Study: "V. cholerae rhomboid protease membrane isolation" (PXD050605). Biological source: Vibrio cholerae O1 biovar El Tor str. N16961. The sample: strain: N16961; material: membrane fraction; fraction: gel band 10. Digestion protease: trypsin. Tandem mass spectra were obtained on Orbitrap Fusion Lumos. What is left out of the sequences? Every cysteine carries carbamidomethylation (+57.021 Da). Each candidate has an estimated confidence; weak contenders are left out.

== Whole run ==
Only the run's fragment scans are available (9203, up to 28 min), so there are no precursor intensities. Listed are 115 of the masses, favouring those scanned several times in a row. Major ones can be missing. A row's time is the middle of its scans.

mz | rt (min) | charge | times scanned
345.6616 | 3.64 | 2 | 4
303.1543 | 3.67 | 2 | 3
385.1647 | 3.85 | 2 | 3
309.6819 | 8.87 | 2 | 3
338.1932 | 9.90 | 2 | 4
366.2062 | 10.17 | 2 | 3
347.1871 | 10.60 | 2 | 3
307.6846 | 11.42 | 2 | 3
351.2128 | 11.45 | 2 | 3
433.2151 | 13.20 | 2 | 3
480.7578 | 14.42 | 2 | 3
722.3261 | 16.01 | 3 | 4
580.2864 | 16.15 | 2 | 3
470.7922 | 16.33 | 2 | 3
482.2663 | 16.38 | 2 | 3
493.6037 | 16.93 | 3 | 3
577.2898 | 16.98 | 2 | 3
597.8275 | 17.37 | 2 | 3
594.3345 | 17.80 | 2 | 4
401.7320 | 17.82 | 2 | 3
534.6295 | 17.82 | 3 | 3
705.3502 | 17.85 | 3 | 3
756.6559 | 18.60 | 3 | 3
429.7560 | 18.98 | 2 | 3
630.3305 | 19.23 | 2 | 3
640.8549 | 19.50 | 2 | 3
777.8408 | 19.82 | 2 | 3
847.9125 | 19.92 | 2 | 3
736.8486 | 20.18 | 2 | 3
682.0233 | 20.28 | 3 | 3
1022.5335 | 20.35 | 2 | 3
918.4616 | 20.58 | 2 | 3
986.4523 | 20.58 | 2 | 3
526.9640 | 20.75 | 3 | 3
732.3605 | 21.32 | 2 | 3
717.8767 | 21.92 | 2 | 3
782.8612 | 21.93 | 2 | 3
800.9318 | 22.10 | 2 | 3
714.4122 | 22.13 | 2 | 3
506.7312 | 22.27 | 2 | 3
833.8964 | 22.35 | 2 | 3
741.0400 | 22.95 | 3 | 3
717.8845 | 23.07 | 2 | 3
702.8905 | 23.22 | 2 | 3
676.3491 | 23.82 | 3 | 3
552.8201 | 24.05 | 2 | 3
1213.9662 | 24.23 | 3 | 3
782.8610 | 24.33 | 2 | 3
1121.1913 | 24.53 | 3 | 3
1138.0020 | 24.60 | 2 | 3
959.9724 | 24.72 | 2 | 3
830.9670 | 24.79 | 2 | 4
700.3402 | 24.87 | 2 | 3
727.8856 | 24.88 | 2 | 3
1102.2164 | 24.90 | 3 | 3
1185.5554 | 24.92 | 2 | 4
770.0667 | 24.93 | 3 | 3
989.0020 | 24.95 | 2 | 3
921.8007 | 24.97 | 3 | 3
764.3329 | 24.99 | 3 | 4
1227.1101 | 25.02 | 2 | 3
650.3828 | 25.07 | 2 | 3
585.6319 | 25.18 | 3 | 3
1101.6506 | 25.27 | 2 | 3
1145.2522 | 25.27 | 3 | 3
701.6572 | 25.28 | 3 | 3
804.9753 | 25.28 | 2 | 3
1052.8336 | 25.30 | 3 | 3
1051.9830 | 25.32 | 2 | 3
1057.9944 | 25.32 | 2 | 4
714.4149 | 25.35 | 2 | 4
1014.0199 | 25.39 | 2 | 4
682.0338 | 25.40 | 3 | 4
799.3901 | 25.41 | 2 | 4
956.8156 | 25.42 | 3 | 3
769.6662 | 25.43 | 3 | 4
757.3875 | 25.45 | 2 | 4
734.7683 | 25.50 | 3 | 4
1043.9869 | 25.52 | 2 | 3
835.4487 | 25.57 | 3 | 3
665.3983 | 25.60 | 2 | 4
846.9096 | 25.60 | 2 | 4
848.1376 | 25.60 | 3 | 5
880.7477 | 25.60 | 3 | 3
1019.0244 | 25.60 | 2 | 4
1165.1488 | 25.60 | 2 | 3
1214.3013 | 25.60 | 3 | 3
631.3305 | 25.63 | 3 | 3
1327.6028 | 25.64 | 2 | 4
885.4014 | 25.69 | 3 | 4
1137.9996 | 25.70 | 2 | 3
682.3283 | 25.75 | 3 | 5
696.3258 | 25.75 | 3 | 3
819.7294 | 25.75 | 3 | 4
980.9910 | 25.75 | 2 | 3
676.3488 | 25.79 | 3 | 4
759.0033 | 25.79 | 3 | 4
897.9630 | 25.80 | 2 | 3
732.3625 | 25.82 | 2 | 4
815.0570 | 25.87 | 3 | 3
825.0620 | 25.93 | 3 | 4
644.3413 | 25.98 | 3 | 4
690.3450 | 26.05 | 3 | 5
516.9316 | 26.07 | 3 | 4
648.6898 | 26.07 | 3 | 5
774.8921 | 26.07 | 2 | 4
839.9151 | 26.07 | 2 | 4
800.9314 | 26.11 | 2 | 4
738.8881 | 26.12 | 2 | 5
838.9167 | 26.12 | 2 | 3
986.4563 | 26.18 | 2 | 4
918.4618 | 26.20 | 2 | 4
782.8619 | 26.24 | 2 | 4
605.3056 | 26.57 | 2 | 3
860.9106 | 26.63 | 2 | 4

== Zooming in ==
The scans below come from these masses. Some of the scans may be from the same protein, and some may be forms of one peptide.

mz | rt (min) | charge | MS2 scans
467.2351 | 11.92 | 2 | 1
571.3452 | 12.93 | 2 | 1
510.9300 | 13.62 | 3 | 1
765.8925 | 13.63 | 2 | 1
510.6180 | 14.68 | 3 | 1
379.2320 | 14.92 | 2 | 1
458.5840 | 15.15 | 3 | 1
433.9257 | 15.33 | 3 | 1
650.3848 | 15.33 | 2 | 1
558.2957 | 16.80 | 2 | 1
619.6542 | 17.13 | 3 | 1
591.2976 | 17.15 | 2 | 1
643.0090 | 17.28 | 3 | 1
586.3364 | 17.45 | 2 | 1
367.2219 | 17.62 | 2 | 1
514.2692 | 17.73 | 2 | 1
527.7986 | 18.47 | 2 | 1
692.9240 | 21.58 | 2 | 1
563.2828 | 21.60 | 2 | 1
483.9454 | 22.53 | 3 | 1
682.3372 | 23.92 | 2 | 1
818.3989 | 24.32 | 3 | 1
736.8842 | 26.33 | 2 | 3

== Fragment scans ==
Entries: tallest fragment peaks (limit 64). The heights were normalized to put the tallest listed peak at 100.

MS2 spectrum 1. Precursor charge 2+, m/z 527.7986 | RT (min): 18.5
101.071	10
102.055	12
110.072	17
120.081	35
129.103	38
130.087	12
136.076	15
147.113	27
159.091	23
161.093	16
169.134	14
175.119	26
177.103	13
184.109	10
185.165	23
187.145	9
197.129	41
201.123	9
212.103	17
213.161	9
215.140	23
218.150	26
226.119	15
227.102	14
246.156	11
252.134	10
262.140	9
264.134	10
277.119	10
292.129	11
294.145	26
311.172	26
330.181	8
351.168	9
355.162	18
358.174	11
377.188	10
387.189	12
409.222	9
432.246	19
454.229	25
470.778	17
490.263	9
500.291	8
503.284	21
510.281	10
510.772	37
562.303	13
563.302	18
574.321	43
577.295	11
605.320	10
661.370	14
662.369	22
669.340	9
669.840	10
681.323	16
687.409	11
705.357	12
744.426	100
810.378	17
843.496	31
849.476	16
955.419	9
Peptide matches:
1. NPVGLAAGLDK 0.99
Source protein: Dihydroorotate dehydrogenase (quinone) (pyrD, Q9KRZ2)
Peak assignments:
101.071	10	?
102.055	12	?
110.072	17	?
120.081	35	?
129.103	38	y(1)-H2O
130.087	12	y(1)-NH3
136.076	15	?
147.113	27	y(1)
159.091	23	?
161.093	16	?
169.134	14	?
175.119	26	?
177.103	13	?
184.109	10	a(2)
185.165	23	?
187.145	9	?
197.129	41	?
201.123	9	?
212.103	17	b(2)
213.161	9	?
215.140	23	?
218.150	26	?
226.119	15	?
227.102	14	?
246.156	11	?
252.134	10	?
262.140	9	y(2)
264.134	10	?
277.119	10	?
292.129	11	?
294.145	26	b(3)-NH3
311.172	26	b(3)
330.181	8	?
351.168	9	b(4)-NH3
355.162	18	?
358.174	11	?
377.188	10	?
387.189	12	?
409.222	9	?
432.246	19	y(4)
454.229	25	?
470.778	17	y(10)^2+
490.263	9	?
500.291	8	?
503.284	21	y(5)
510.281	10	?
510.772	37	?
562.303	13	?
563.302	18	?
574.321	43	y(6)
577.295	11	?
605.320	10	?
661.370	14	?
662.369	22	b(8)-H2O
669.340	9	?
669.840	10	?
681.323	16	?
687.409	11	y(7)
705.357	12	?
744.426	100	y(8)
810.378	17	?
843.496	31	y(9)
849.476	16	?
955.419	9	?

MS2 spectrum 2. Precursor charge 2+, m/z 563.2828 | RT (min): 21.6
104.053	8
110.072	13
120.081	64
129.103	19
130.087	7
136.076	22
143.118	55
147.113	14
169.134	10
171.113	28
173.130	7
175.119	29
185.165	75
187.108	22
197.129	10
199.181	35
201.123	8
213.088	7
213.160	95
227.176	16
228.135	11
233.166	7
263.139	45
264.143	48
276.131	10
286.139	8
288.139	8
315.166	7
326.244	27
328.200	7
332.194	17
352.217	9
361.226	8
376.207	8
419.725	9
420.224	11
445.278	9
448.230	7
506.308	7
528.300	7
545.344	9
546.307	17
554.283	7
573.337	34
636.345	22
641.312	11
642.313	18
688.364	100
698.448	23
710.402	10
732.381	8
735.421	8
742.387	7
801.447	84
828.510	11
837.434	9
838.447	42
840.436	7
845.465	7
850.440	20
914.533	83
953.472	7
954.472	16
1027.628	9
Peptide matches:
1. AGFFQLDAEK 0.60
Source protein: Dihydroorotate dehydrogenase (quinone) (pyrD, Q9KRZ2), if the peptide is right
Peak assignments:
104.053	8	?
110.072	13	?
120.081	64	imm. F
129.103	19	y(1)-H2O
130.087	7	y(1)-NH3
136.076	22	?
143.118	55	?
147.113	14	y(1)
169.134	10	?
171.113	28	?
173.130	7	?
175.119	29	?
185.165	75	?
187.108	22	?
197.129	10	?
199.181	35	?
201.123	8	?
213.088	7	?
213.160	95	?
227.176	16	?
228.135	11	?
233.166	7	?
263.139	45	?
264.143	48	?
276.131	10	b(3)
286.139	8	?
288.139	8	?
315.166	7	?
326.244	27	?
328.200	7	?
332.194	17	?
352.217	9	?
361.226	8	?
376.207	8	?
419.725	9	?
420.224	11	?
445.278	9	?
448.230	7	?
506.308	7	?
528.300	7	?
545.344	9	?
546.307	17	?
554.283	7	prec-H2O^2+
573.337	34	?
636.345	22	?
641.312	11	?
642.313	18	?
688.364	100	?
698.448	23	?
710.402	10	?
732.381	8	?
735.421	8	?
742.387	7	?
801.447	84	?
828.510	11	?
837.434	9	?
838.447	42	?
840.436	7	?
845.465	7	?
850.440	20	y(7)
914.533	83	?
953.472	7	?
954.472	16	?
1027.628	9	?
Likely interfering peptide: VLLIDGALNAK/2 at m/z 563.85, with b(2) (213.160), b(3) (326.244), y(3) (332.194), y(4) (445.278), y(6) (573.337), y(7) (688.364), y(8) (801.447), y(9) (914.533)

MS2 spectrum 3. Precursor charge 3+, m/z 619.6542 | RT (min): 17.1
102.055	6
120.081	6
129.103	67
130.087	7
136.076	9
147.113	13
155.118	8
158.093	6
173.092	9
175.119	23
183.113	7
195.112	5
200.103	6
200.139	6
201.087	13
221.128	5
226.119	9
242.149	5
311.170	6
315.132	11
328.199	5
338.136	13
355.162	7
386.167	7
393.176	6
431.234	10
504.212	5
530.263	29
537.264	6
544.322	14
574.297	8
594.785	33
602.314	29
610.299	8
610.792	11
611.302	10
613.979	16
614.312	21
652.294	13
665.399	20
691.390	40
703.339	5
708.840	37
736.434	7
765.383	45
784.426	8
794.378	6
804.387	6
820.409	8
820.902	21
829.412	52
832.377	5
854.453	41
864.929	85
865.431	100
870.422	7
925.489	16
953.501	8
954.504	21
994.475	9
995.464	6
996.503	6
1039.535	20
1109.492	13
Peptide matches:
1. KAQIIDEAREEAQAER 0.99
Source protein: ATP synthase subunit b (atpF, Q9KNH1)
Peak assignments:
102.055	6	imm. E
120.081	6	?
129.103	67	?
130.087	7	?
136.076	9	?
147.113	13	?
155.118	8	?
158.093	6	y(1)-NH3
173.092	9	?
175.119	23	y(1)
183.113	7	b(2)-NH3
195.112	5	?
200.103	6	?
200.139	6	b(2)
201.087	13	?
221.128	5	?
226.119	9	?
242.149	5	?
311.170	6	b(3)-NH3
315.132	11	?
328.199	5	b(3)
338.136	13	?
355.162	7	?
386.167	7	?
393.176	6	?
431.234	10	?
504.212	5	?
530.263	29	y(9)^2+
537.264	6	?
544.322	14	?
574.297	8	y(5)
594.785	33	y(10)^2+
602.314	29	?
610.299	8	?
610.792	11	?
611.302	10	?
613.979	16	prec-NH3^3+
614.312	21	prec-NH3^3+ M+1
652.294	13	y(11)^2+
665.399	20	?
691.390	40	?
703.339	5	y(6)
708.840	37	y(12)^2+
736.434	7	?
765.383	45	y(13)^2+
784.426	8	?
794.378	6	?
804.387	6	?
820.409	8	y(14)-H2O^2+
820.902	21	y(14)-NH3^2+
829.412	52	y(14)^2+
832.377	5	y(7)
854.453	41	?
864.929	85	y(15)^2+
865.431	100	y(15)^2+ M+1
870.422	7	?
925.489	16	?
953.501	8	?
954.504	21	?
994.475	9	?
995.464	6	?
996.503	6	?
1039.535	20	?
1109.492	13	?

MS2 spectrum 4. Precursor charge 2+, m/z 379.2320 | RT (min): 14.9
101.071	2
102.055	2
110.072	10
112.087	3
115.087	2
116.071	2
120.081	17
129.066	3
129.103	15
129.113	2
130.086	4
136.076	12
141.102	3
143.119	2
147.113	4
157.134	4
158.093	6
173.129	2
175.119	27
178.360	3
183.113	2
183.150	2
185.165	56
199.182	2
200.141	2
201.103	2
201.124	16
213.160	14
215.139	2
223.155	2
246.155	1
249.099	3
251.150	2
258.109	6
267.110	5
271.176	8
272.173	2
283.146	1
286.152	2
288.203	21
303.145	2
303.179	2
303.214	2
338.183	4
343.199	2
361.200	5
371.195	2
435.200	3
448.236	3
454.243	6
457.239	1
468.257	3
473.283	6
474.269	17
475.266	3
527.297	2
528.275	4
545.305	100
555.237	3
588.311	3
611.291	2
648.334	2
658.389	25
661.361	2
Peptide matches:
1. VLAGELR 0.95
Source protein: 3-dehydroquinate synthase (aroB, Q9KNV2)
Peak assignments:
101.071	2	internal-AG-CO
102.055	2	imm. E
110.072	10	?
112.087	3	imm. R-NH3
115.087	2	?
116.071	2	?
120.081	17	?
129.066	3	internal-AG
129.103	15	?
129.113	2	imm. R
130.086	4	?
136.076	12	?
141.102	3	?
143.119	2	?
147.113	4	?
157.134	4	?
158.093	6	y(1)-NH3
173.129	2	?
175.119	27	y(1)
178.360	3	?
183.113	2	?
183.150	2	?
185.165	56	a(2)
199.182	2	?
200.141	2	?
201.103	2	?
201.124	16	?
213.160	14	b(2)
215.139	2	?
223.155	2	?
246.155	1	?
249.099	3	?
251.150	2	?
258.109	6	internal-AGE
267.110	5	?
271.176	8	y(2)-NH3
272.173	2	?
283.146	1	?
286.152	2	?
288.203	21	y(2)
303.145	2	?
303.179	2	?
303.214	2	?
338.183	4	?
343.199	2	?
361.200	5	?
371.195	2	internal-LAGE
435.200	3	?
448.236	3	?
454.243	6	?
457.239	1	y(4)-NH3
468.257	3	?
473.283	6	?
474.269	17	y(4)
475.266	3	?
527.297	2	y(5)-H2O
528.275	4	y(5)-NH3
545.305	100	y(5)
555.237	3	?
588.311	3	?
611.291	2	?
648.334	2	?
658.389	25	y(6)
661.361	2	?

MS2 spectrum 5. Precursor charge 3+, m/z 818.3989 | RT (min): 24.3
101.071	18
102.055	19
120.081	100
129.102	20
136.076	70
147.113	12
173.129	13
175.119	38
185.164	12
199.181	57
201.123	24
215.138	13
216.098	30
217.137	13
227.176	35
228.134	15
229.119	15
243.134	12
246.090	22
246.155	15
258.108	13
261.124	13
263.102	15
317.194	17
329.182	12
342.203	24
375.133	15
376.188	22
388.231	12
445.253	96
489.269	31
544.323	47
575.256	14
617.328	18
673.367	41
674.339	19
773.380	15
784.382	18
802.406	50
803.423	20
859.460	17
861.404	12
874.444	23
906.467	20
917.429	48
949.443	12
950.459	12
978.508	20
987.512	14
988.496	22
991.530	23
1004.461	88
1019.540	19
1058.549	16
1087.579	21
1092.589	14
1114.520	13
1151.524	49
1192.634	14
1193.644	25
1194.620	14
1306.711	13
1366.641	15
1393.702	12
Peptide matches:
1. LIDFLQEEVSQFSDEEVGAAAR 0.99
Source protein: DUF2760 domain-containing protein (VC_1375, Q9KS84)
Peak assignments:
101.071	18	imm. Q
102.055	19	imm. E
120.081	100	imm. F
129.102	20	?
136.076	70	?
147.113	12	?
173.129	13	?
175.119	38	y(1)
185.164	12	?
199.181	57	a(2)
201.123	24	internal-ID-CO
215.138	13	?
216.098	30	internal-SQ
217.137	13	?
227.176	35	b(2)
228.134	15	internal-VGA
229.119	15	internal-ID
243.134	12	?
246.090	22	?
246.155	15	y(2)
258.108	13	internal-QE
261.124	13	?
263.102	15	internal-DF
317.194	17	y(3)
329.182	12	?
342.203	24	b(3)
375.133	15	?
376.188	22	internal-IDF
388.231	12	y(4)
445.253	96	y(5)
489.269	31	b(4)
544.323	47	y(6)
575.256	14	?
617.328	18	?
673.367	41	y(7)
674.339	19	?
773.380	15	?
784.382	18	y(8)-H2O
802.406	50	y(8)
803.423	20	?
859.460	17	b(7)
861.404	12	?
874.444	23	?
906.467	20	?
917.429	48	y(9)
949.443	12	?
950.459	12	?
978.508	20	?
987.512	14	?
988.496	22	b(8)
991.530	23	?
1004.461	88	y(10)
1019.540	19	?
1058.549	16	?
1087.579	21	b(9)
1092.589	14	?
1114.520	13	?
1151.524	49	y(11)
1192.634	14	?
1193.644	25	?
1194.620	14	?
1306.711	13	?
1366.641	15	y(13)
1393.702	12	?

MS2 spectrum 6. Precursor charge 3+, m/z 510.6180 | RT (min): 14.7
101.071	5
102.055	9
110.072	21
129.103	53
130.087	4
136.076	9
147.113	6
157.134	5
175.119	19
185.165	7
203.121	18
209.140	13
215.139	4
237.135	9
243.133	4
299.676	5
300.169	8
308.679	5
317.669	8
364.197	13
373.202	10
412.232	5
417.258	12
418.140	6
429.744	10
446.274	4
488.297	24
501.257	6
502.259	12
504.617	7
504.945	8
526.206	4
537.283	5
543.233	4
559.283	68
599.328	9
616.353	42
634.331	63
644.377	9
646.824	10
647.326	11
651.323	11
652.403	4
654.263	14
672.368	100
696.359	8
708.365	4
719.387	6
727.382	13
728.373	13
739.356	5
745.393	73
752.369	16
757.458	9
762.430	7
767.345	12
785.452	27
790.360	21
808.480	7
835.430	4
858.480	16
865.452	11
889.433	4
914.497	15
Peptide matches:
1. RTATELIEQANKR 0.99
Source protein: ATP synthase subunit b (atpF, Q9KNH1)
Peak assignments:
101.071	5	imm. Q
102.055	9	imm. E
110.072	21	?
129.103	53	?
130.087	4	?
136.076	9	?
147.113	6	?
157.134	5	?
175.119	19	y(1)
185.165	7	?
203.121	18	?
209.140	13	?
215.139	4	internal-EL-CO
237.135	9	?
243.133	4	internal-EL
299.676	5	?
300.169	8	y(5)-NH3^2+
308.679	5	y(5)^2+
317.669	8	?
364.197	13	y(6)-H2O^2+
373.202	10	y(6)^2+
412.232	5	b(4)-H2O
417.258	12	y(3)
418.140	6	?
429.744	10	y(7)^2+
446.274	4	?
488.297	24	y(4)
501.257	6	?
502.259	12	?
504.617	7	prec-H2O^3+
504.945	8	prec-NH3^3+
526.206	4	?
537.283	5	?
543.233	4	?
559.283	68	b(5)
599.328	9	y(5)-NH3
616.353	42	y(5)
634.331	63	?
644.377	9	a(6)
646.824	10	?
647.326	11	?
651.323	11	?
652.403	4	?
654.263	14	?
672.368	100	b(6)
696.359	8	?
708.365	4	?
719.387	6	?
727.382	13	y(6)-H2O
728.373	13	y(6)-NH3
739.356	5	?
745.393	73	y(6)
752.369	16	?
757.458	9	a(7)
762.430	7	?
767.345	12	?
785.452	27	b(7)
790.360	21	?
808.480	7	?
835.430	4	?
858.480	16	y(7)
865.452	11	?
889.433	4	?
914.497	15	b(8)
Likely interfering peptide: HVCEQLKPNFTR/3 at m/z 510.26, with b(2) (237.135), b(4) (526.206), y(5) (634.331), b(5) (654.263), y(6) (762.430)

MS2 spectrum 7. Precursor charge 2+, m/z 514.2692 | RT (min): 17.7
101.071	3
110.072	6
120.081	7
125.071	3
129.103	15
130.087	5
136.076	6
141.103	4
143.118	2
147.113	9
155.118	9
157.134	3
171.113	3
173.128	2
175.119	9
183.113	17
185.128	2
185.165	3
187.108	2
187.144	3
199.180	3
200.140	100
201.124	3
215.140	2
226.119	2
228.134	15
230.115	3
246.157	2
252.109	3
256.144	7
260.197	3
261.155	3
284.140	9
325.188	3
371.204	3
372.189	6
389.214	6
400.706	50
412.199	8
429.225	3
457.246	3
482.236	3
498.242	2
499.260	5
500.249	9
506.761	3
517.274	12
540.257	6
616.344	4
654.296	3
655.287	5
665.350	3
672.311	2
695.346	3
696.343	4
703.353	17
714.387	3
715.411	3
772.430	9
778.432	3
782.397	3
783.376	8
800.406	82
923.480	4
Peptide matches:
1. NLPWQQNK 0.99
Source protein: Adenine DNA glycosylase (VC_0452, Q9KUR3)
Peak assignments:
101.071	3	imm. Q
110.072	6	?
120.081	7	?
125.071	3	?
129.103	15	y(1)-H2O
130.087	5	y(1)-NH3
136.076	6	?
141.103	4	?
143.118	2	?
147.113	9	y(1)
155.118	9	?
157.134	3	?
171.113	3	?
173.128	2	?
175.119	9	?
183.113	17	?
185.128	2	?
185.165	3	?
187.108	2	?
187.144	3	?
199.180	3	?
200.140	100	a(2)
201.124	3	?
215.140	2	?
226.119	2	?
228.134	15	b(2)
230.115	3	?
246.157	2	?
252.109	3	?
256.144	7	internal-PW-CO
260.197	3	?
261.155	3	y(2)
284.140	9	internal-PW
325.188	3	b(3)
371.204	3	y(3)-H2O
372.189	6	y(3)-NH3
389.214	6	y(3)
400.706	50	y(6)^2+
412.199	8	internal-PWQ
429.225	3	?
457.246	3	y(7)^2+
482.236	3	?
498.242	2	?
499.260	5	y(4)-H2O
500.249	9	y(4)-NH3
506.761	3	?
517.274	12	y(4)
540.257	6	internal-PWQQ
616.344	4	?
654.296	3	internal-PWQQN
655.287	5	?
665.350	3	?
672.311	2	?
695.346	3	?
696.343	4	?
703.353	17	y(5)
714.387	3	?
715.411	3	?
772.430	9	?
778.432	3	?
782.397	3	?
783.376	8	y(6)-NH3
800.406	82	y(6)
923.480	4	?

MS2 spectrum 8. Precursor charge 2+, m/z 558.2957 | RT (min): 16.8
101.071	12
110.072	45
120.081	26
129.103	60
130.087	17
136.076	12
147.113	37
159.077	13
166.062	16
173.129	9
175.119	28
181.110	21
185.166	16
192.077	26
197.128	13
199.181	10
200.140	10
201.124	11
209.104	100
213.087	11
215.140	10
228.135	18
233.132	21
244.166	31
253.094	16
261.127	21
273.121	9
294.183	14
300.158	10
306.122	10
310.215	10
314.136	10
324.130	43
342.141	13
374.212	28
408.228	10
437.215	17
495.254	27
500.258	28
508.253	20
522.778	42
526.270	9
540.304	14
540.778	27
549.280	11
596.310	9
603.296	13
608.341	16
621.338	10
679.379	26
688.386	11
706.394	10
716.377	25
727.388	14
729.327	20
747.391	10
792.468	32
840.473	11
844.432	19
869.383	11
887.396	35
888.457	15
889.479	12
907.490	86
Peptide matches:
1. AHDLAISNFK 0.99
Source protein: Dihydroorotate dehydrogenase (quinone) (pyrD, Q9KRZ2)
Peak assignments:
101.071	12	?
110.072	45	imm. H
120.081	26	imm. F
129.103	60	y(1)-H2O
130.087	17	y(1)-NH3
136.076	12	?
147.113	37	y(1)
159.077	13	?
166.062	16	?
173.129	9	internal-IS-CO
175.119	28	?
181.110	21	a(2)
185.166	16	?
192.077	26	?
197.128	13	?
199.181	10	?
200.140	10	?
201.124	11	internal-IS
209.104	100	b(2)
213.087	11	?
215.140	10	?
228.135	18	?
233.132	21	?
244.166	31	?
253.094	16	internal-HD
261.127	21	?
273.121	9	?
294.183	14	y(2)
300.158	10	internal-DLA
306.122	10	b(3)-H2O
310.215	10	?
314.136	10	?
324.130	43	b(3)
342.141	13	?
374.212	28	?
408.228	10	y(3)
437.215	17	b(4)
495.254	27	y(4)
500.258	28	?
508.253	20	b(5)
522.778	42	y(9)^2+
526.270	9	?
540.304	14	?
540.778	27	?
549.280	11	?
596.310	9	?
603.296	13	?
608.341	16	y(5)
621.338	10	b(6)
679.379	26	y(6)
688.386	11	?
706.394	10	?
716.377	25	?
727.388	14	?
729.327	20	?
747.391	10	?
792.468	32	y(7)
840.473	11	?
844.432	19	?
869.383	11	?
887.396	35	?
888.457	15	?
889.479	12	y(8)-H2O
907.490	86	y(8)
Likely interfering peptide: M(+15.99)LLPDTVGTGGDSHTR/3 at m/z 558.27, with y(1) (175.119), b(2) (261.127), b(3) (374.212), y(4) (500.258), y(7) (729.327), y(9) (887.396)

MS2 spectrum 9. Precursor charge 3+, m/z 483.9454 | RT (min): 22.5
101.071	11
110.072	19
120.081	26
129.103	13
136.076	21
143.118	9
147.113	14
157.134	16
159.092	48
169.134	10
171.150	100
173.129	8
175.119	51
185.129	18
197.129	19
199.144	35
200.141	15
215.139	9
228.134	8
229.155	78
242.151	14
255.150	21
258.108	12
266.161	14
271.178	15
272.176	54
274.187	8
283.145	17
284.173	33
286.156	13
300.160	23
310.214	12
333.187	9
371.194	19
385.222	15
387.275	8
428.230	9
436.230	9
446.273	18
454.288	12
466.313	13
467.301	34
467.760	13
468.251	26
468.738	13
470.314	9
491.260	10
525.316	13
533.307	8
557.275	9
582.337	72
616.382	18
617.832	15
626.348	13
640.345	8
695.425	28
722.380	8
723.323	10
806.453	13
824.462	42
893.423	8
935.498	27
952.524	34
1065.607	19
Peptide matches:
1. VVWLQELGAAVHK 0.99
Source protein: Cytochrome b561, putative (VC_A0249, Q9KMS1)
Peak assignments:
101.071	11	imm. Q
110.072	19	imm. H
120.081	26	?
129.103	13	y(1)-H2O
136.076	21	?
143.118	9	?
147.113	14	y(1)
157.134	16	?
159.092	48	imm. W
169.134	10	?
171.150	100	a(2)
173.129	8	?
175.119	51	?
185.129	18	?
197.129	19	?
199.144	35	b(2)
200.141	15	?
215.139	9	?
228.134	8	?
229.155	78	?
242.151	14	internal-LQ
255.150	21	?
258.108	12	internal-QE
266.161	14	y(2)-H2O
271.178	15	?
272.176	54	?
274.187	8	?
283.145	17	?
284.173	33	y(2)
286.156	13	internal-VW
300.160	23	?
310.214	12	?
333.187	9	?
371.194	19	internal-LQE
385.222	15	b(3)
387.275	8	?
428.230	9	internal-WLQ
436.230	9	?
446.273	18	?
454.288	12	?
466.313	13	?
467.301	34	?
467.760	13	y(9)-H2O^2+
468.251	26	y(9)-NH3^2+
468.738	13	?
470.314	9	?
491.260	10	?
525.316	13	y(5)
533.307	8	y(10)^2+
557.275	9	internal-WLQE
582.337	72	y(6)
616.382	18	?
617.832	15	y(11)-NH3^2+
626.348	13	y(11)^2+
640.345	8	?
695.425	28	y(7)
722.380	8	?
723.323	10	?
806.453	13	y(8)-H2O
824.462	42	y(8)
893.423	8	?
935.498	27	y(9)-NH3
952.524	34	y(9)
1065.607	19	y(10)
Likely interfering peptide: DWHQGVIGILASR/3 at m/z 484.60, with y(1) (175.119), y(3) (333.187), y(4) (446.273), y(6) (616.382), b(6) (723.323), b(8) (893.423)

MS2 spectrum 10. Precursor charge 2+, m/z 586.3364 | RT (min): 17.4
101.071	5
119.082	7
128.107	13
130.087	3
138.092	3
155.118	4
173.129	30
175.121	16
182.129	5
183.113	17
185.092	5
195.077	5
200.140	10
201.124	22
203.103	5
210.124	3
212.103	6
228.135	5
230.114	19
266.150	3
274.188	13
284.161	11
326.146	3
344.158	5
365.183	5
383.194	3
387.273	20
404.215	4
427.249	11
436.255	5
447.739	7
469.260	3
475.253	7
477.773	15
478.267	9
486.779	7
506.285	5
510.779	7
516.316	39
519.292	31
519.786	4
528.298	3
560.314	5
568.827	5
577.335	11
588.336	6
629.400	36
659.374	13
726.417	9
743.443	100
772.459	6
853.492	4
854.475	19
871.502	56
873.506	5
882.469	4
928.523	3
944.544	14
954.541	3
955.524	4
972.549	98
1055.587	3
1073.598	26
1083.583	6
Peptide matches:
1. QVATLAIAGAEK 0.90
Source protein: ATP synthase subunit b (atpF, Q9KNH1)
Peak assignments:
101.071	5	a(1)
119.082	7	?
128.107	13	?
130.087	3	y(1)-NH3
138.092	3	?
155.118	4	?
173.129	30	?
175.121	16	?
182.129	5	?
183.113	17	?
185.092	5	?
195.077	5	?
200.140	10	a(2)
201.124	22	?
203.103	5	?
210.124	3	b(2)-H2O
212.103	6	?
228.135	5	b(2)
230.114	19	?
266.150	3	?
274.188	13	?
284.161	11	?
326.146	3	?
344.158	5	?
365.183	5	?
383.194	3	b(4)-NH3
387.273	20	?
404.215	4	y(4)
427.249	11	?
436.255	5	?
447.739	7	?
469.260	3	?
475.253	7	y(5)
477.773	15	?
478.267	9	?
486.779	7	?
506.285	5	?
510.779	7	?
516.316	39	?
519.292	31	?
519.786	4	?
528.298	3	?
560.314	5	?
568.827	5	?
577.335	11	prec-H2O^2+
588.336	6	y(6)
629.400	36	?
659.374	13	y(7)
726.417	9	?
743.443	100	?
772.459	6	y(8)
853.492	4	?
854.475	19	?
871.502	56	?
873.506	5	y(9)
882.469	4	?
928.523	3	?
944.544	14	y(10)
954.541	3	?
955.524	4	?
972.549	98	?
1055.587	3	?
1073.598	26	?
1083.583	6	?

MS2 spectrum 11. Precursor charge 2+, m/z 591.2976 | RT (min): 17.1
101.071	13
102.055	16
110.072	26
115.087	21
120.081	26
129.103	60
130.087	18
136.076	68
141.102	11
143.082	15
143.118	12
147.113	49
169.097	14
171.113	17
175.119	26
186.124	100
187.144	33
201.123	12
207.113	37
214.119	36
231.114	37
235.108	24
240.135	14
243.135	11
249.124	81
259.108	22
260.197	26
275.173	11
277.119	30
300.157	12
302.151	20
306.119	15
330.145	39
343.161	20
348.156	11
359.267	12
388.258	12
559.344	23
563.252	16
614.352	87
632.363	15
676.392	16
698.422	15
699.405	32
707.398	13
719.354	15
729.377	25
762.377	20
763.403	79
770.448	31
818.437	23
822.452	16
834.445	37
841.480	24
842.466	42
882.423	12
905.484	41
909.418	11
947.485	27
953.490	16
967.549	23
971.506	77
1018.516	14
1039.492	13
Peptide matches:
1. EFAAGM(+15.99)AEVIK 0.99
Source protein: 3-dehydroquinate synthase (aroB, Q9KNV2)
Peak assignments:
101.071	13	?
102.055	16	a(1)
110.072	26	?
115.087	21	?
120.081	26	imm. F
129.103	60	y(1)-H2O
130.087	18	y(1)-NH3
136.076	68	?
141.102	11	?
143.082	15	?
143.118	12	?
147.113	49	y(1)
169.097	14	?
171.113	17	?
175.119	26	?
186.124	100	?
187.144	33	?
201.123	12	?
207.113	37	?
214.119	36	?
231.114	37	?
235.108	24	?
240.135	14	?
243.135	11	?
249.124	81	a(2)
259.108	22	b(2)-H2O
260.197	26	y(2)
275.173	11	?
277.119	30	b(2)
300.157	12	internal-AEV
302.151	20	?
306.119	15	?
330.145	39	b(3)-H2O
343.161	20	?
348.156	11	b(3)
359.267	12	y(3)
388.258	12	?
559.344	23	y(5)
563.252	16	?
614.352	87	?
632.363	15	?
676.392	16	?
698.422	15	?
699.405	32	y(7)-CH4SO
707.398	13	?
719.354	15	?
729.377	25	?
762.377	20	?
763.403	79	y(7)
770.448	31	y(8)-CH4SO
818.437	23	?
822.452	16	?
834.445	37	y(8)
841.480	24	y(9)-CH4SO
842.466	42	?
882.423	12	?
905.484	41	y(9)
909.418	11	?
947.485	27	?
953.490	16	?
967.549	23	?
971.506	77	?
1018.516	14	?
1039.492	13	?

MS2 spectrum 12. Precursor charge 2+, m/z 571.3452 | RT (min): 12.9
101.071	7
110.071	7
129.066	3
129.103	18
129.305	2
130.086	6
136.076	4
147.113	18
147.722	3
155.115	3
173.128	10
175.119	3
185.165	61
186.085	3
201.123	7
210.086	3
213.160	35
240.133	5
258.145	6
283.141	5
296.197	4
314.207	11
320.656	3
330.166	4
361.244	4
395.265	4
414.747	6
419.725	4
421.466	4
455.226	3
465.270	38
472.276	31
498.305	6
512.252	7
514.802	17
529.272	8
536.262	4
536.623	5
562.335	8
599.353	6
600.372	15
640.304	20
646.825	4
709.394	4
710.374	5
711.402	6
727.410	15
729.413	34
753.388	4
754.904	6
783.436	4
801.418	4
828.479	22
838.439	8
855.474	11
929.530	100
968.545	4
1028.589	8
Peptide matches:
1. IVTVEKPVEK 0.99
Source protein: DUF2760 domain-containing protein (VC_1375, Q9KS84)
Peak assignments:
101.071	7	?
110.071	7	?
129.066	3	?
129.103	18	y(1)-H2O
129.305	2	?
130.086	6	y(1)-NH3
136.076	4	?
147.113	18	y(1)
147.722	3	?
155.115	3	?
173.128	10	internal-VT-CO
175.119	3	?
185.165	61	a(2)
186.085	3	?
201.123	7	internal-VT
210.086	3	?
213.160	35	b(2)
240.133	5	?
258.145	6	y(2)-H2O
283.141	5	?
296.197	4	b(3)-H2O
314.207	11	b(3)
320.656	3	?
330.166	4	internal-TVE
361.244	4	?
395.265	4	b(4)-H2O
414.747	6	y(7)^2+
419.725	4	?
421.466	4	?
455.226	3	?
465.270	38	y(8)^2+
472.276	31	y(4)
498.305	6	?
512.252	7	?
514.802	17	y(9)^2+
529.272	8	?
536.262	4	?
536.623	5	?
562.335	8	prec-H2O^2+
599.353	6	?
600.372	15	y(5)
640.304	20	?
646.825	4	?
709.394	4	?
710.374	5	?
711.402	6	y(6)-H2O
727.410	15	?
729.413	34	y(6)
753.388	4	?
754.904	6	?
783.436	4	?
801.418	4	?
828.479	22	y(7)
838.439	8	?
855.474	11	?
929.530	100	y(8)
968.545	4	?
1028.589	8	y(9)

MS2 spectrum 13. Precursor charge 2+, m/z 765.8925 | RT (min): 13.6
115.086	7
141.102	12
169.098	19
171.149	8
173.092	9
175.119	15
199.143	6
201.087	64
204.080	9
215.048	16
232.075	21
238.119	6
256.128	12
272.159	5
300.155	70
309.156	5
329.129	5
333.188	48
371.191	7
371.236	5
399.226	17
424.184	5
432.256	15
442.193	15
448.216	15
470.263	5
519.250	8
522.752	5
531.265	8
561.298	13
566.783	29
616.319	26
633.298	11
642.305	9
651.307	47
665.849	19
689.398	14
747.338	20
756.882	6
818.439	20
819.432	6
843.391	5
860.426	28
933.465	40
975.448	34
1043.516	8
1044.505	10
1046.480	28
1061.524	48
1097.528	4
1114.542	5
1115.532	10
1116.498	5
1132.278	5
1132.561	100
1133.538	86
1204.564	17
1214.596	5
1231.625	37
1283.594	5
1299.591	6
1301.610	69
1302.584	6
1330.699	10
Peptide matches:
1. AEVVAQDEKESGIR 0.99
Source protein: 3-dehydroquinate synthase (aroB, Q9KNV2)
Peak assignments:
115.086	7	?
141.102	12	?
169.098	19	?
171.149	8	internal-VV-CO
173.092	9	a(2)
175.119	15	y(1)
199.143	6	internal-VV
201.087	64	b(2)
204.080	9	?
215.048	16	?
232.075	21	?
238.119	6	?
256.128	12	?
272.159	5	a(3)
300.155	70	b(3)
309.156	5	?
329.129	5	?
333.188	48	?
371.191	7	?
371.236	5	?
399.226	17	b(4)
424.184	5	?
432.256	15	y(4)
442.193	15	?
448.216	15	?
470.263	5	b(5)
519.250	8	?
522.752	5	y(9)-NH3^2+
531.265	8	y(9)^2+
561.298	13	y(5)
566.783	29	y(10)^2+
616.319	26	y(11)^2+
633.298	11	?
642.305	9	?
651.307	47	?
665.849	19	y(12)^2+
689.398	14	y(6)
747.338	20	?
756.882	6	prec-H2O^2+
818.439	20	y(7)
819.432	6	?
843.391	5	?
860.426	28	?
933.465	40	y(8)
975.448	34	?
1043.516	8	y(9)-H2O
1044.505	10	y(9)-NH3
1046.480	28	?
1061.524	48	y(9)
1097.528	4	?
1114.542	5	y(10)-H2O
1115.532	10	y(10)-NH3
1116.498	5	?
1132.278	5	?
1132.561	100	y(10)
1133.538	86	?
1204.564	17	?
1214.596	5	y(11)-NH3
1231.625	37	y(11)
1283.594	5	?
1299.591	6	?
1301.610	69	?
1302.584	6	?
1330.699	10	y(12)

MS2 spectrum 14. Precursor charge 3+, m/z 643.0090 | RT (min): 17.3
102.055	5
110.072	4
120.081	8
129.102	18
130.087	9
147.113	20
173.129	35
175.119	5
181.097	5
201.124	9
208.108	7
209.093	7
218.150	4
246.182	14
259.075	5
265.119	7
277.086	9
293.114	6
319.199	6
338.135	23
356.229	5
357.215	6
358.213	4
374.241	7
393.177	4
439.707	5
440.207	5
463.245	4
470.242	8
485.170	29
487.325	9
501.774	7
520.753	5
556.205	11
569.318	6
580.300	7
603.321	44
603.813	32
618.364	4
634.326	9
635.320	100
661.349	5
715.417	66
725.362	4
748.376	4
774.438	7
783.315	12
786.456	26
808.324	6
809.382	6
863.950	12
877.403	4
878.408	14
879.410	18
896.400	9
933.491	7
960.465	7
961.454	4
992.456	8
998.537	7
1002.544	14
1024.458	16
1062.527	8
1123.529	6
Peptide matches:
1. SIDKDTHKDILDNITAK 0.99
Source protein: ATP synthase subunit b (atpF, Q9KNH1)
Peak assignments:
102.055	5	?
110.072	4	imm. H
120.081	8	?
129.102	18	y(1)-H2O
130.087	9	y(1)-NH3
147.113	20	y(1)
173.129	35	a(2)
175.119	5	?
181.097	5	?
201.124	9	b(2)
208.108	7	?
209.093	7	?
218.150	4	y(2)
246.182	14	?
259.075	5	?
265.119	7	?
277.086	9	?
293.114	6	?
319.199	6	y(3)
338.135	23	?
356.229	5	?
357.215	6	?
358.213	4	?
374.241	7	?
393.177	4	?
439.707	5	?
440.207	5	?
463.245	4	b(8)^2+
470.242	8	?
485.170	29	?
487.325	9	?
501.774	7	y(9)^2+
520.753	5	b(9)^2+
556.205	11	?
569.318	6	?
580.300	7	?
603.321	44	?
603.813	32	?
618.364	4	?
634.326	9	?
635.320	100	?
661.349	5	y(6)
715.417	66	?
725.362	4	?
748.376	4	b(13)^2+
774.438	7	y(7)
783.315	12	?
786.456	26	?
808.324	6	?
809.382	6	?
863.950	12	y(15)^2+
877.403	4	?
878.408	14	?
879.410	18	?
896.400	9	?
933.491	7	?
960.465	7	?
961.454	4	?
992.456	8	?
998.537	7	?
1002.544	14	y(9)
1024.458	16	?
1062.527	8	?
1123.529	6	?

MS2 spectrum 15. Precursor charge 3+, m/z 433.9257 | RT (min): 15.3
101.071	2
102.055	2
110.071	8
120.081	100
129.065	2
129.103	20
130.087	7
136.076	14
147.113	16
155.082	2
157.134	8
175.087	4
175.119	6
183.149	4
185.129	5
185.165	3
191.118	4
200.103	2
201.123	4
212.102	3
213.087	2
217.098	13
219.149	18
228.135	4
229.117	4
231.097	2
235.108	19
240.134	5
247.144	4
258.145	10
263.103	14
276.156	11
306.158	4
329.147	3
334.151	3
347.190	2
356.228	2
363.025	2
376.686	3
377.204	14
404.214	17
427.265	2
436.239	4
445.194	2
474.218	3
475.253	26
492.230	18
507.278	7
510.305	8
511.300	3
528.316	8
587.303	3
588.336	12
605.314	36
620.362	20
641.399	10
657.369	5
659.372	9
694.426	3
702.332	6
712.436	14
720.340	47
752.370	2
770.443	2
Against scan 10, this peptide measures about 128.10 Da heavier. The peaks in common include scan 10's y(4), y(5), y(6) and y(7). Shifted by that mass: that scan's b(2) to 356.228 (b(3) here).
Peptide matches:
1. KQVATLAIAGAEK 0.99
Source protein: ATP synthase subunit b (atpF, Q9KNH1)
Peak assignments:
101.071	2	imm. Q
102.055	2	imm. E
110.071	8	?
120.081	100	b(2)-H2O^2+
129.065	2	internal-AG
129.103	20	y(1)-H2O
130.087	7	y(1)-NH3
136.076	14	?
147.113	16	y(1)
155.082	2	?
157.134	8	internal-LA-CO
175.087	4	?
175.119	6	?
183.149	4	?
185.129	5	internal-LA
185.165	3	?
191.118	4	?
200.103	2	internal-AGA
201.123	4	?
212.102	3	?
213.087	2	?
217.098	13	?
219.149	18	?
228.135	4	internal-QV
229.117	4	?
231.097	2	?
235.108	19	?
240.134	5	b(2)-NH3
247.144	4	?
258.145	10	y(2)-H2O
263.103	14	?
276.156	11	y(2)
306.158	4	?
329.147	3	internal-AGAE
334.151	3	?
347.190	2	y(3)
356.228	2	b(3)
363.025	2	?
376.686	3	?
377.204	14	?
404.214	17	y(4)
427.265	2	b(4)
436.239	4	?
445.194	2	?
474.218	3	?
475.253	26	y(5)
492.230	18	?
507.278	7	?
510.305	8	b(5)-H2O
511.300	3	?
528.316	8	b(5)
587.303	3	?
588.336	12	y(6)
605.314	36	?
620.362	20	?
641.399	10	b(6)
657.369	5	?
659.372	9	y(7)
694.426	3	b(7)-H2O
702.332	6	?
712.436	14	b(7)
720.340	47	?
752.370	2	?
770.443	2	?
Likely interfering peptide: FDIDTEK/2 at m/z 434.21, with b(2) (263.103), y(3) (377.204), y(4) (492.230), y(5) (605.314), y(6) (720.340)

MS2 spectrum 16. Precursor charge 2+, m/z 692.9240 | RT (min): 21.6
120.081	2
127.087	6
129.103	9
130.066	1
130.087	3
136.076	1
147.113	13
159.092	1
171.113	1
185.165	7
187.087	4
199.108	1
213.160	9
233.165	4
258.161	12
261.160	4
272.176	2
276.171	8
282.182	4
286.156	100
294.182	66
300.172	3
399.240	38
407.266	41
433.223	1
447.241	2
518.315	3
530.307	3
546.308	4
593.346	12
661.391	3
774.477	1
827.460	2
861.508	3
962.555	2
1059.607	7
Peptide matches:
1. LVLPTSIGTSAVVK 0.90
Source protein: 3-dehydroquinate synthase (aroB, Q9KNV2)
Peak assignments:
120.081	2	?
127.087	6	?
129.103	9	y(1)-H2O
130.066	1	?
130.087	3	y(1)-NH3
136.076	1	?
147.113	13	y(1)
159.092	1	?
171.113	1	?
185.165	7	a(2)
187.087	4	?
199.108	1	?
213.160	9	b(2)
233.165	4	?
258.161	12	?
261.160	4	?
272.176	2	?
276.171	8	?
282.182	4	?
286.156	100	?
294.182	66	?
300.172	3	?
399.240	38	?
407.266	41	?
433.223	1	?
447.241	2	?
518.315	3	?
530.307	3	y(11)^2+
546.308	4	?
593.346	12	?
661.391	3	y(7)
774.477	1	y(8)
827.460	2	?
861.508	3	y(9)
962.555	2	y(10)
1059.607	7	y(11)

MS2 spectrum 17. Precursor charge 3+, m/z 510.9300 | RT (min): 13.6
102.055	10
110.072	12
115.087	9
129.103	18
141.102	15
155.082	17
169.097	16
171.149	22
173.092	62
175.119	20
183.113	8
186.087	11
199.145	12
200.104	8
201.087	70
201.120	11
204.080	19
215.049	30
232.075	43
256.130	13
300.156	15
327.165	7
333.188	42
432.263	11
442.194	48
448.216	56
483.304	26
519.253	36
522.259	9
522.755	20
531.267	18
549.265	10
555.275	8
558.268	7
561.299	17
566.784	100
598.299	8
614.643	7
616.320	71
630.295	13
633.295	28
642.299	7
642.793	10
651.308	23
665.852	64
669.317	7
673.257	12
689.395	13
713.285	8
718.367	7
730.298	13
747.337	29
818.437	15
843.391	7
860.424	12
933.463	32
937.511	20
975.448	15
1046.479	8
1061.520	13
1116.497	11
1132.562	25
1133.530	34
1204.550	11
Same neutral mass as scan 13, in a different charge state and at about the same time. Recurring here: scan 13's y(7), y(8), y(9), y(9)^2+, y(10), y(10)^2+, y(11)^2+ and y(12)^2+.
Peptide matches:
1. AEVVAQDEKESGIR 0.99
Source protein: 3-dehydroquinate synthase (aroB, Q9KNV2)
Peak assignments:
102.055	10	imm. E
110.072	12	?
115.087	9	?
129.103	18	?
141.102	15	?
155.082	17	?
169.097	16	?
171.149	22	internal-VV-CO
173.092	62	a(2)
175.119	20	y(1)
183.113	8	?
186.087	11	?
199.145	12	internal-VV
200.104	8	internal-AQ
201.087	70	b(2)
201.120	11	?
204.080	19	?
215.049	30	?
232.075	43	?
256.130	13	?
300.156	15	b(3)
327.165	7	?
333.188	42	?
432.263	11	?
442.194	48	?
448.216	56	?
483.304	26	?
519.253	36	?
522.259	9	y(9)-H2O^2+
522.755	20	y(9)-NH3^2+
531.267	18	y(9)^2+
549.265	10	?
555.275	8	?
558.268	7	y(10)-NH3^2+
561.299	17	y(5)
566.784	100	y(10)^2+
598.299	8	?
614.643	7	?
616.320	71	y(11)^2+
630.295	13	?
633.295	28	?
642.299	7	?
642.793	10	?
651.308	23	?
665.852	64	y(12)^2+
669.317	7	?
673.257	12	?
689.395	13	y(6)
713.285	8	?
718.367	7	?
730.298	13	?
747.337	29	?
818.437	15	y(7)
843.391	7	?
860.424	12	?
933.463	32	y(8)
937.511	20	?
975.448	15	?
1046.479	8	?
1061.520	13	y(9)
1116.497	11	?
1132.562	25	y(10)
1133.530	34	?
1204.550	11	?

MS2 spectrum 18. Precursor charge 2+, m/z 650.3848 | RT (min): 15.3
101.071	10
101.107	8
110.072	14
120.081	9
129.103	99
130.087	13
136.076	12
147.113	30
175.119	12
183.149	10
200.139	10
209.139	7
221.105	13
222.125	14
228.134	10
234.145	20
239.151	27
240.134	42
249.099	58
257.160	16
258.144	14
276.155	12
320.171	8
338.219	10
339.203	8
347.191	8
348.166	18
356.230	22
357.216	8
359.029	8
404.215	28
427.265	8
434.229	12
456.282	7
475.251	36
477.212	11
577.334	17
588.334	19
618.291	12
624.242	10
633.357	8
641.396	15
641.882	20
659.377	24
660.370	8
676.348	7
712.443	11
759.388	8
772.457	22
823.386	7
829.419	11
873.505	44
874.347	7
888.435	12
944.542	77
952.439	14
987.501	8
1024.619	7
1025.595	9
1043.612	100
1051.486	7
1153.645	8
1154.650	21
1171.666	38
The same neutral mass as scan 15, in a different charge state and at about the same time. Shared peaks include that scan's b(7), y(1), y(2), y(3), y(4), y(5), y(6) and y(7).
Peptide matches:
1. KQVATLAIAGAEK 0.99
Source protein: ATP synthase subunit b (atpF, Q9KNH1)
Peak assignments:
101.071	10	imm. Q
101.107	8	a(1)
110.072	14	?
120.081	9	?
129.103	99	y(1)-H2O
130.087	13	y(1)-NH3
136.076	12	?
147.113	30	y(1)
175.119	12	?
183.149	10	?
200.139	10	internal-QV-CO
209.139	7	?
221.105	13	?
222.125	14	?
228.134	10	internal-QV
234.145	20	?
239.151	27	b(2)-H2O
240.134	42	b(2)-NH3
249.099	58	?
257.160	16	b(2)
258.144	14	y(2)-H2O
276.155	12	y(2)
320.171	8	?
338.219	10	b(3)-H2O
339.203	8	b(3)-NH3
347.191	8	y(3)
348.166	18	?
356.230	22	b(3)
357.216	8	internal-ATLA
359.029	8	?
404.215	28	y(4)
427.265	8	b(4)
434.229	12	?
456.282	7	?
475.251	36	y(5)
477.212	11	?
577.334	17	b(12)^2+
588.334	19	y(6)
618.291	12	?
624.242	10	?
633.357	8	?
641.396	15	b(6)
641.882	20	prec-NH3^2+
659.377	24	y(7)
660.370	8	?
676.348	7	?
712.443	11	b(7)
759.388	8	?
772.457	22	y(8)
823.386	7	?
829.419	11	?
873.505	44	y(9)
874.347	7	?
888.435	12	?
944.542	77	y(10)
952.439	14	?
987.501	8	?
1024.619	7	b(11)
1025.595	9	y(11)-H2O
1043.612	100	y(11)
1051.486	7	?
1153.645	8	b(12)
1154.650	21	y(12)-NH3
1171.666	38	y(12)

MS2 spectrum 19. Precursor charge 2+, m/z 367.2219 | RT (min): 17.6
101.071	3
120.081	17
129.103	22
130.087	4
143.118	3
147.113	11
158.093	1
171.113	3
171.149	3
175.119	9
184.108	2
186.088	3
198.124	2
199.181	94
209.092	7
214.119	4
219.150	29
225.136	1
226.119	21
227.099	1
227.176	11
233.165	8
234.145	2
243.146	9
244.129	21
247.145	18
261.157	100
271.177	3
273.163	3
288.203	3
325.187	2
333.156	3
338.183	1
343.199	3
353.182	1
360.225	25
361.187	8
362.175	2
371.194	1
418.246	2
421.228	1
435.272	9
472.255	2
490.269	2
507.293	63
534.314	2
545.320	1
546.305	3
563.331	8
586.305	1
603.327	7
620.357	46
Peptide matches: unassigned

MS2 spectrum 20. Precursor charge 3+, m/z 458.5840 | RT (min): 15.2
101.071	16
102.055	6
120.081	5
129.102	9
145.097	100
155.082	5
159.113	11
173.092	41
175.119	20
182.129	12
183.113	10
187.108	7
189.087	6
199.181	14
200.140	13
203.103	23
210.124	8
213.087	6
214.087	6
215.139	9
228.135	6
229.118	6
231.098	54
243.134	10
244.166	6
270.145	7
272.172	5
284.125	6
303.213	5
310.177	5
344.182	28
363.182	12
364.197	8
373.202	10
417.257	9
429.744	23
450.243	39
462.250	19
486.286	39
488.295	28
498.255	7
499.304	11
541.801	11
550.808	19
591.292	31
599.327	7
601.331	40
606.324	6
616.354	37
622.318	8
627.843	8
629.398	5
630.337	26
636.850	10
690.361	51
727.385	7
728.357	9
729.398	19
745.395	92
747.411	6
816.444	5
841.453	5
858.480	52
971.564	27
Compared with scan 6, this peptide measures about 156.10 Da lighter. The peaks in common include that scan's y(1), y(3), y(4), y(5), y(6), y(6)^2+, y(7) and y(7)^2+.
Peptide matches:
1. TATELIEQANKR 0.99
Source protein: ATP synthase subunit b (atpF, Q9KNH1)
Peak assignments:
101.071	16	imm. Q
102.055	6	imm. E
120.081	5	?
129.102	9	?
145.097	100	a(2)
155.082	5	b(2)-H2O
159.113	11	?
173.092	41	b(2)
175.119	20	y(1)
182.129	12	?
183.113	10	?
187.108	7	?
189.087	6	?
199.181	14	?
200.140	13	?
203.103	23	internal-TE-CO
210.124	8	?
213.087	6	internal-TE-H2O
214.087	6	?
215.139	9	internal-EL-CO
228.135	6	?
229.118	6	?
231.098	54	internal-TE
243.134	10	internal-EL
244.166	6	?
270.145	7	?
272.172	5	?
284.125	6	?
303.213	5	y(2)
310.177	5	?
344.182	28	internal-TEL
363.182	12	?
364.197	8	y(6)-H2O^2+
373.202	10	y(6)^2+
417.257	9	y(3)
429.744	23	y(7)^2+
450.243	39	?
462.250	19	?
486.286	39	y(8)^2+
488.295	28	y(4)
498.255	7	b(5)-H2O
499.304	11	?
541.801	11	y(9)-H2O^2+
550.808	19	y(9)^2+
591.292	31	?
599.327	7	y(5)-NH3
601.331	40	y(10)^2+
606.324	6	?
616.354	37	y(5)
622.318	8	?
627.843	8	y(11)-H2O^2+
629.398	5	?
630.337	26	?
636.850	10	y(11)^2+
690.361	51	?
727.385	7	y(6)-H2O
728.357	9	?
729.398	19	?
745.395	92	y(6)
747.411	6	?
816.444	5	?
841.453	5	y(7)-NH3
858.480	52	y(7)
971.564	27	y(8)
Likely interfering peptide: QVVEVMGR/2 at m/z 459.25, with b(2) (228.135), y(3) (363.182), y(4) (462.250), y(5) (591.292), y(6) (690.361)

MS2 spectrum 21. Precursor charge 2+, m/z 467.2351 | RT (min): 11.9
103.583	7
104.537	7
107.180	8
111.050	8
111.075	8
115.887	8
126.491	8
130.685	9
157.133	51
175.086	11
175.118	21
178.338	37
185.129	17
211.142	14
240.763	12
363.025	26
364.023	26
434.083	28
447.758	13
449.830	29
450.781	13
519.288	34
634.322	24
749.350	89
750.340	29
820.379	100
Peptide matches:
1. IGEDRSEK 0.65
Source protein: IS66 family transposase (G3T61_17470, A0A6B3LFV8), if the peptide is right
Peak assignments:
103.583	7	?
104.537	7	?
107.180	8	?
111.050	8	?
111.075	8	?
115.887	8	?
126.491	8	?
130.685	9	?
157.133	51	?
175.086	11	?
175.118	21	?
178.338	37	?
185.129	17	?
211.142	14	?
240.763	12	?
363.025	26	?
364.023	26	?
434.083	28	?
447.758	13	?
449.830	29	?
450.781	13	?
519.288	34	y(4)
634.322	24	y(5)
749.350	89	?
750.340	29	?
820.379	100	y(7)

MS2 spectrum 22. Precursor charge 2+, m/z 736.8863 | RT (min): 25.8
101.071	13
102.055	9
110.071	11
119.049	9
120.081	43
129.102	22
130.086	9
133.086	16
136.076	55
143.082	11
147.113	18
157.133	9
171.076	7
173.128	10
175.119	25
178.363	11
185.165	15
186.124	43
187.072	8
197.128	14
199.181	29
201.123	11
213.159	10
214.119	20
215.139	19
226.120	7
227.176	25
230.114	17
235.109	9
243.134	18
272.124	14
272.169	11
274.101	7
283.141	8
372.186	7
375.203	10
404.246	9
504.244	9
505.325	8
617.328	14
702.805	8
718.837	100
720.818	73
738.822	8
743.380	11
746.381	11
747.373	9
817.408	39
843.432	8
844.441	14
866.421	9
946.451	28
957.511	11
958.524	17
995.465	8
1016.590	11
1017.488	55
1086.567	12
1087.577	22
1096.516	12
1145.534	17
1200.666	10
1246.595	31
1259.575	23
Peptide matches:
1. ILTQAEAEIEAER 0.99
Source protein: ATP synthase subunit b (atpF, Q9KNH1)
Peak assignments:
101.071	13	imm. Q
102.055	9	imm. E
110.071	11	?
119.049	9	?
120.081	43	?
129.102	22	?
130.086	9	?
133.086	16	?
136.076	55	?
143.082	11	?
147.113	18	?
157.133	9	?
171.076	7	?
173.128	10	?
175.119	25	y(1)
178.363	11	?
185.165	15	?
186.124	43	?
187.072	8	?
197.128	14	?
199.181	29	a(2)
201.123	11	?
213.159	10	?
214.119	20	?
215.139	19	?
226.120	7	?
227.176	25	b(2)
230.114	17	?
235.109	9	?
243.134	18	?
272.124	14	internal-AEA
272.169	11	?
274.101	7	?
283.141	8	?
372.186	7	?
375.203	10	y(3)
404.246	9	?
504.244	9	y(4)
505.325	8	?
617.328	14	y(5)
702.805	8	?
718.837	100	?
720.818	73	?
738.822	8	?
743.380	11	?
746.381	11	?
747.373	9	?
817.408	39	y(7)
843.432	8	?
844.441	14	?
866.421	9	?
946.451	28	y(8)
957.511	11	?
958.524	17	?
995.465	8	?
1016.590	11	?
1017.488	55	y(9)
1086.567	12	?
1087.577	22	?
1096.516	12	?
1145.534	17	?
1200.666	10	?
1246.595	31	y(11)
1259.575	23	?

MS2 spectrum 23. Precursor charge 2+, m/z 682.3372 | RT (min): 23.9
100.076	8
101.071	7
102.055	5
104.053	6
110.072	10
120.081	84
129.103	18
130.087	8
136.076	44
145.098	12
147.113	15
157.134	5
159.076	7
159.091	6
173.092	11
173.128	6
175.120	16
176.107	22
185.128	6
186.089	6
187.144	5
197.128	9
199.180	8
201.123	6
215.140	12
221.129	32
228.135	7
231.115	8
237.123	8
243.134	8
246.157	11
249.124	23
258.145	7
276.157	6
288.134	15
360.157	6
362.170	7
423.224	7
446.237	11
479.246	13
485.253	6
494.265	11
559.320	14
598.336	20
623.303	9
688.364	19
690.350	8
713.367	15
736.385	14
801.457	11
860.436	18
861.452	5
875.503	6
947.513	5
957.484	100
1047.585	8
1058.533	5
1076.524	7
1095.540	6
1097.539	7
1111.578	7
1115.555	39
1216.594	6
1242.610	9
Peptide matches:
1. FTGTPFDLFYR 0.99
Source protein: Dihydroorotate dehydrogenase (quinone) (pyrD, Q9KRZ2)
Peak assignments:
100.076	8	?
101.071	7	?
102.055	5	?
104.053	6	?
110.072	10	?
120.081	84	imm. F
129.103	18	?
130.087	8	?
136.076	44	imm. Y
145.098	12	?
147.113	15	?
157.134	5	?
159.076	7	internal-TG
159.091	6	?
173.092	11	?
173.128	6	?
175.120	16	y(1)
176.107	22	?
185.128	6	?
186.089	6	?
187.144	5	?
197.128	9	?
199.180	8	?
201.123	6	?
215.140	12	?
221.129	32	a(2)
228.135	7	?
231.115	8	b(2)-H2O
237.123	8	?
243.134	8	?
246.157	11	?
249.124	23	b(2)
258.145	7	?
276.157	6	?
288.134	15	b(3)-H2O
360.157	6	internal-PFD
362.170	7	?
423.224	7	?
446.237	11	?
479.246	13	y(7)^2+
485.253	6	y(3)
494.265	11	?
559.320	14	?
598.336	20	y(4)
623.303	9	?
688.364	19	?
690.350	8	?
713.367	15	y(5)
736.385	14	?
801.457	11	?
860.436	18	y(6)
861.452	5	?
875.503	6	?
947.513	5	?
957.484	100	y(7)
1047.585	8	?
1058.533	5	y(8)
1076.524	7	?
1095.540	6	?
1097.539	7	y(9)-H2O
1111.578	7	?
1115.555	39	y(9)
1216.594	6	y(10)
1242.610	9	?
Likely interfering peptide: ATYTQTHMDFIIEAFEK/3 at m/z 682.33, with y(1) (147.113), b(2) (173.092), y(2) (276.157), y(3) (423.224), y(4) (494.265), y(5) (623.303), y(6) (736.385), y(10) (1242.610)

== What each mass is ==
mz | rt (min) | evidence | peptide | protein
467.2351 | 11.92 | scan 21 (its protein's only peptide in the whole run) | IGEDRSEK (uncertain) | IS66 family transposase (A0A6B3LFV8), if the peptide is right (rests on one peptide)
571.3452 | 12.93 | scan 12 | IVTVEKPVEK | DUF2760 domain-containing protein (Q9KS84)
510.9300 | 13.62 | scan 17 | AEVVAQDEKESGIR | aroB
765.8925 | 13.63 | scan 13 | AEVVAQDEKESGIR | aroB
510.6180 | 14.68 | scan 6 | RTATELIEQANKR | atpF
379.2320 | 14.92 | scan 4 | VLAGELR | aroB
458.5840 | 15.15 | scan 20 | TATELIEQANKR | atpF
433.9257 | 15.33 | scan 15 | KQVATLAIAGAEK | atpF
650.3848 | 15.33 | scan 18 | KQVATLAIAGAEK | atpF
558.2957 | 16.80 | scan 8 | AHDLAISNFK | pyrD
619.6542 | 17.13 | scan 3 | KAQIIDEAREEAQAER | atpF
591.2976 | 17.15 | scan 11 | EFAAGM(+15.99)AEVIK | aroB
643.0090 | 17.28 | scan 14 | SIDKDTHKDILDNITAK | atpF
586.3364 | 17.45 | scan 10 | QVATLAIAGAEK | atpF
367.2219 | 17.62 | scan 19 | unknown | -
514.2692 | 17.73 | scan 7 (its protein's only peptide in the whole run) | NLPWQQNK | Adenine DNA glycosylase (Q9KUR3) (rests on one peptide)
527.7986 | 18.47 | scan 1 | NPVGLAAGLDK | pyrD
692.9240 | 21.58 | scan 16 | LVLPTSIGTSAVVK | aroB
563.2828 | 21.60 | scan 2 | AGFFQLDAEK (uncertain) | pyrD, if the peptide is right
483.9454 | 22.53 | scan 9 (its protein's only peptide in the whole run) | VVWLQELGAAVHK | Cytochrome b561, putative (Q9KMS1) (rests on one peptide)
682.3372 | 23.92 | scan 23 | FTGTPFDLFYR | pyrD
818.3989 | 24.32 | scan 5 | LIDFLQEEVSQFSDEEVGAAAR | DUF2760 domain-containing protein (Q9KS84)
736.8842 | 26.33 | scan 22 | ILTQAEAEIEAER | atpF

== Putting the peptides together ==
- Scans 1, 8 and 23: 3 peptides of Dihydroorotate dehydrogenase (quinone) (pyrD, Q9KRZ2). These scans cover residues 18-27, 29-39 and 56-66 of its 336 residues. Scan 2 may belong here too.
- Scans 3, 6, 10, 14, 15, 18, 20 and 22: 7 peptides of ATP synthase subunit b (atpF, Q9KNH1). These scans cover residues 70-98, 101-113, 122-134 and 139-155 of its 156 residues.
- Scans 4, 11, 13, 16 and 17: 4 peptides of 3-dehydroquinate synthase (aroB, Q9KNV2). These scans cover residues 176-186, 226-239 and 324-344 of its 361 residues.
- Scans 5 and 12: 2 peptides of DUF2760 domain-containing protein (VC_1375, Q9KS84). These scans cover residues 81-90 and 135-156 of its 242 residues.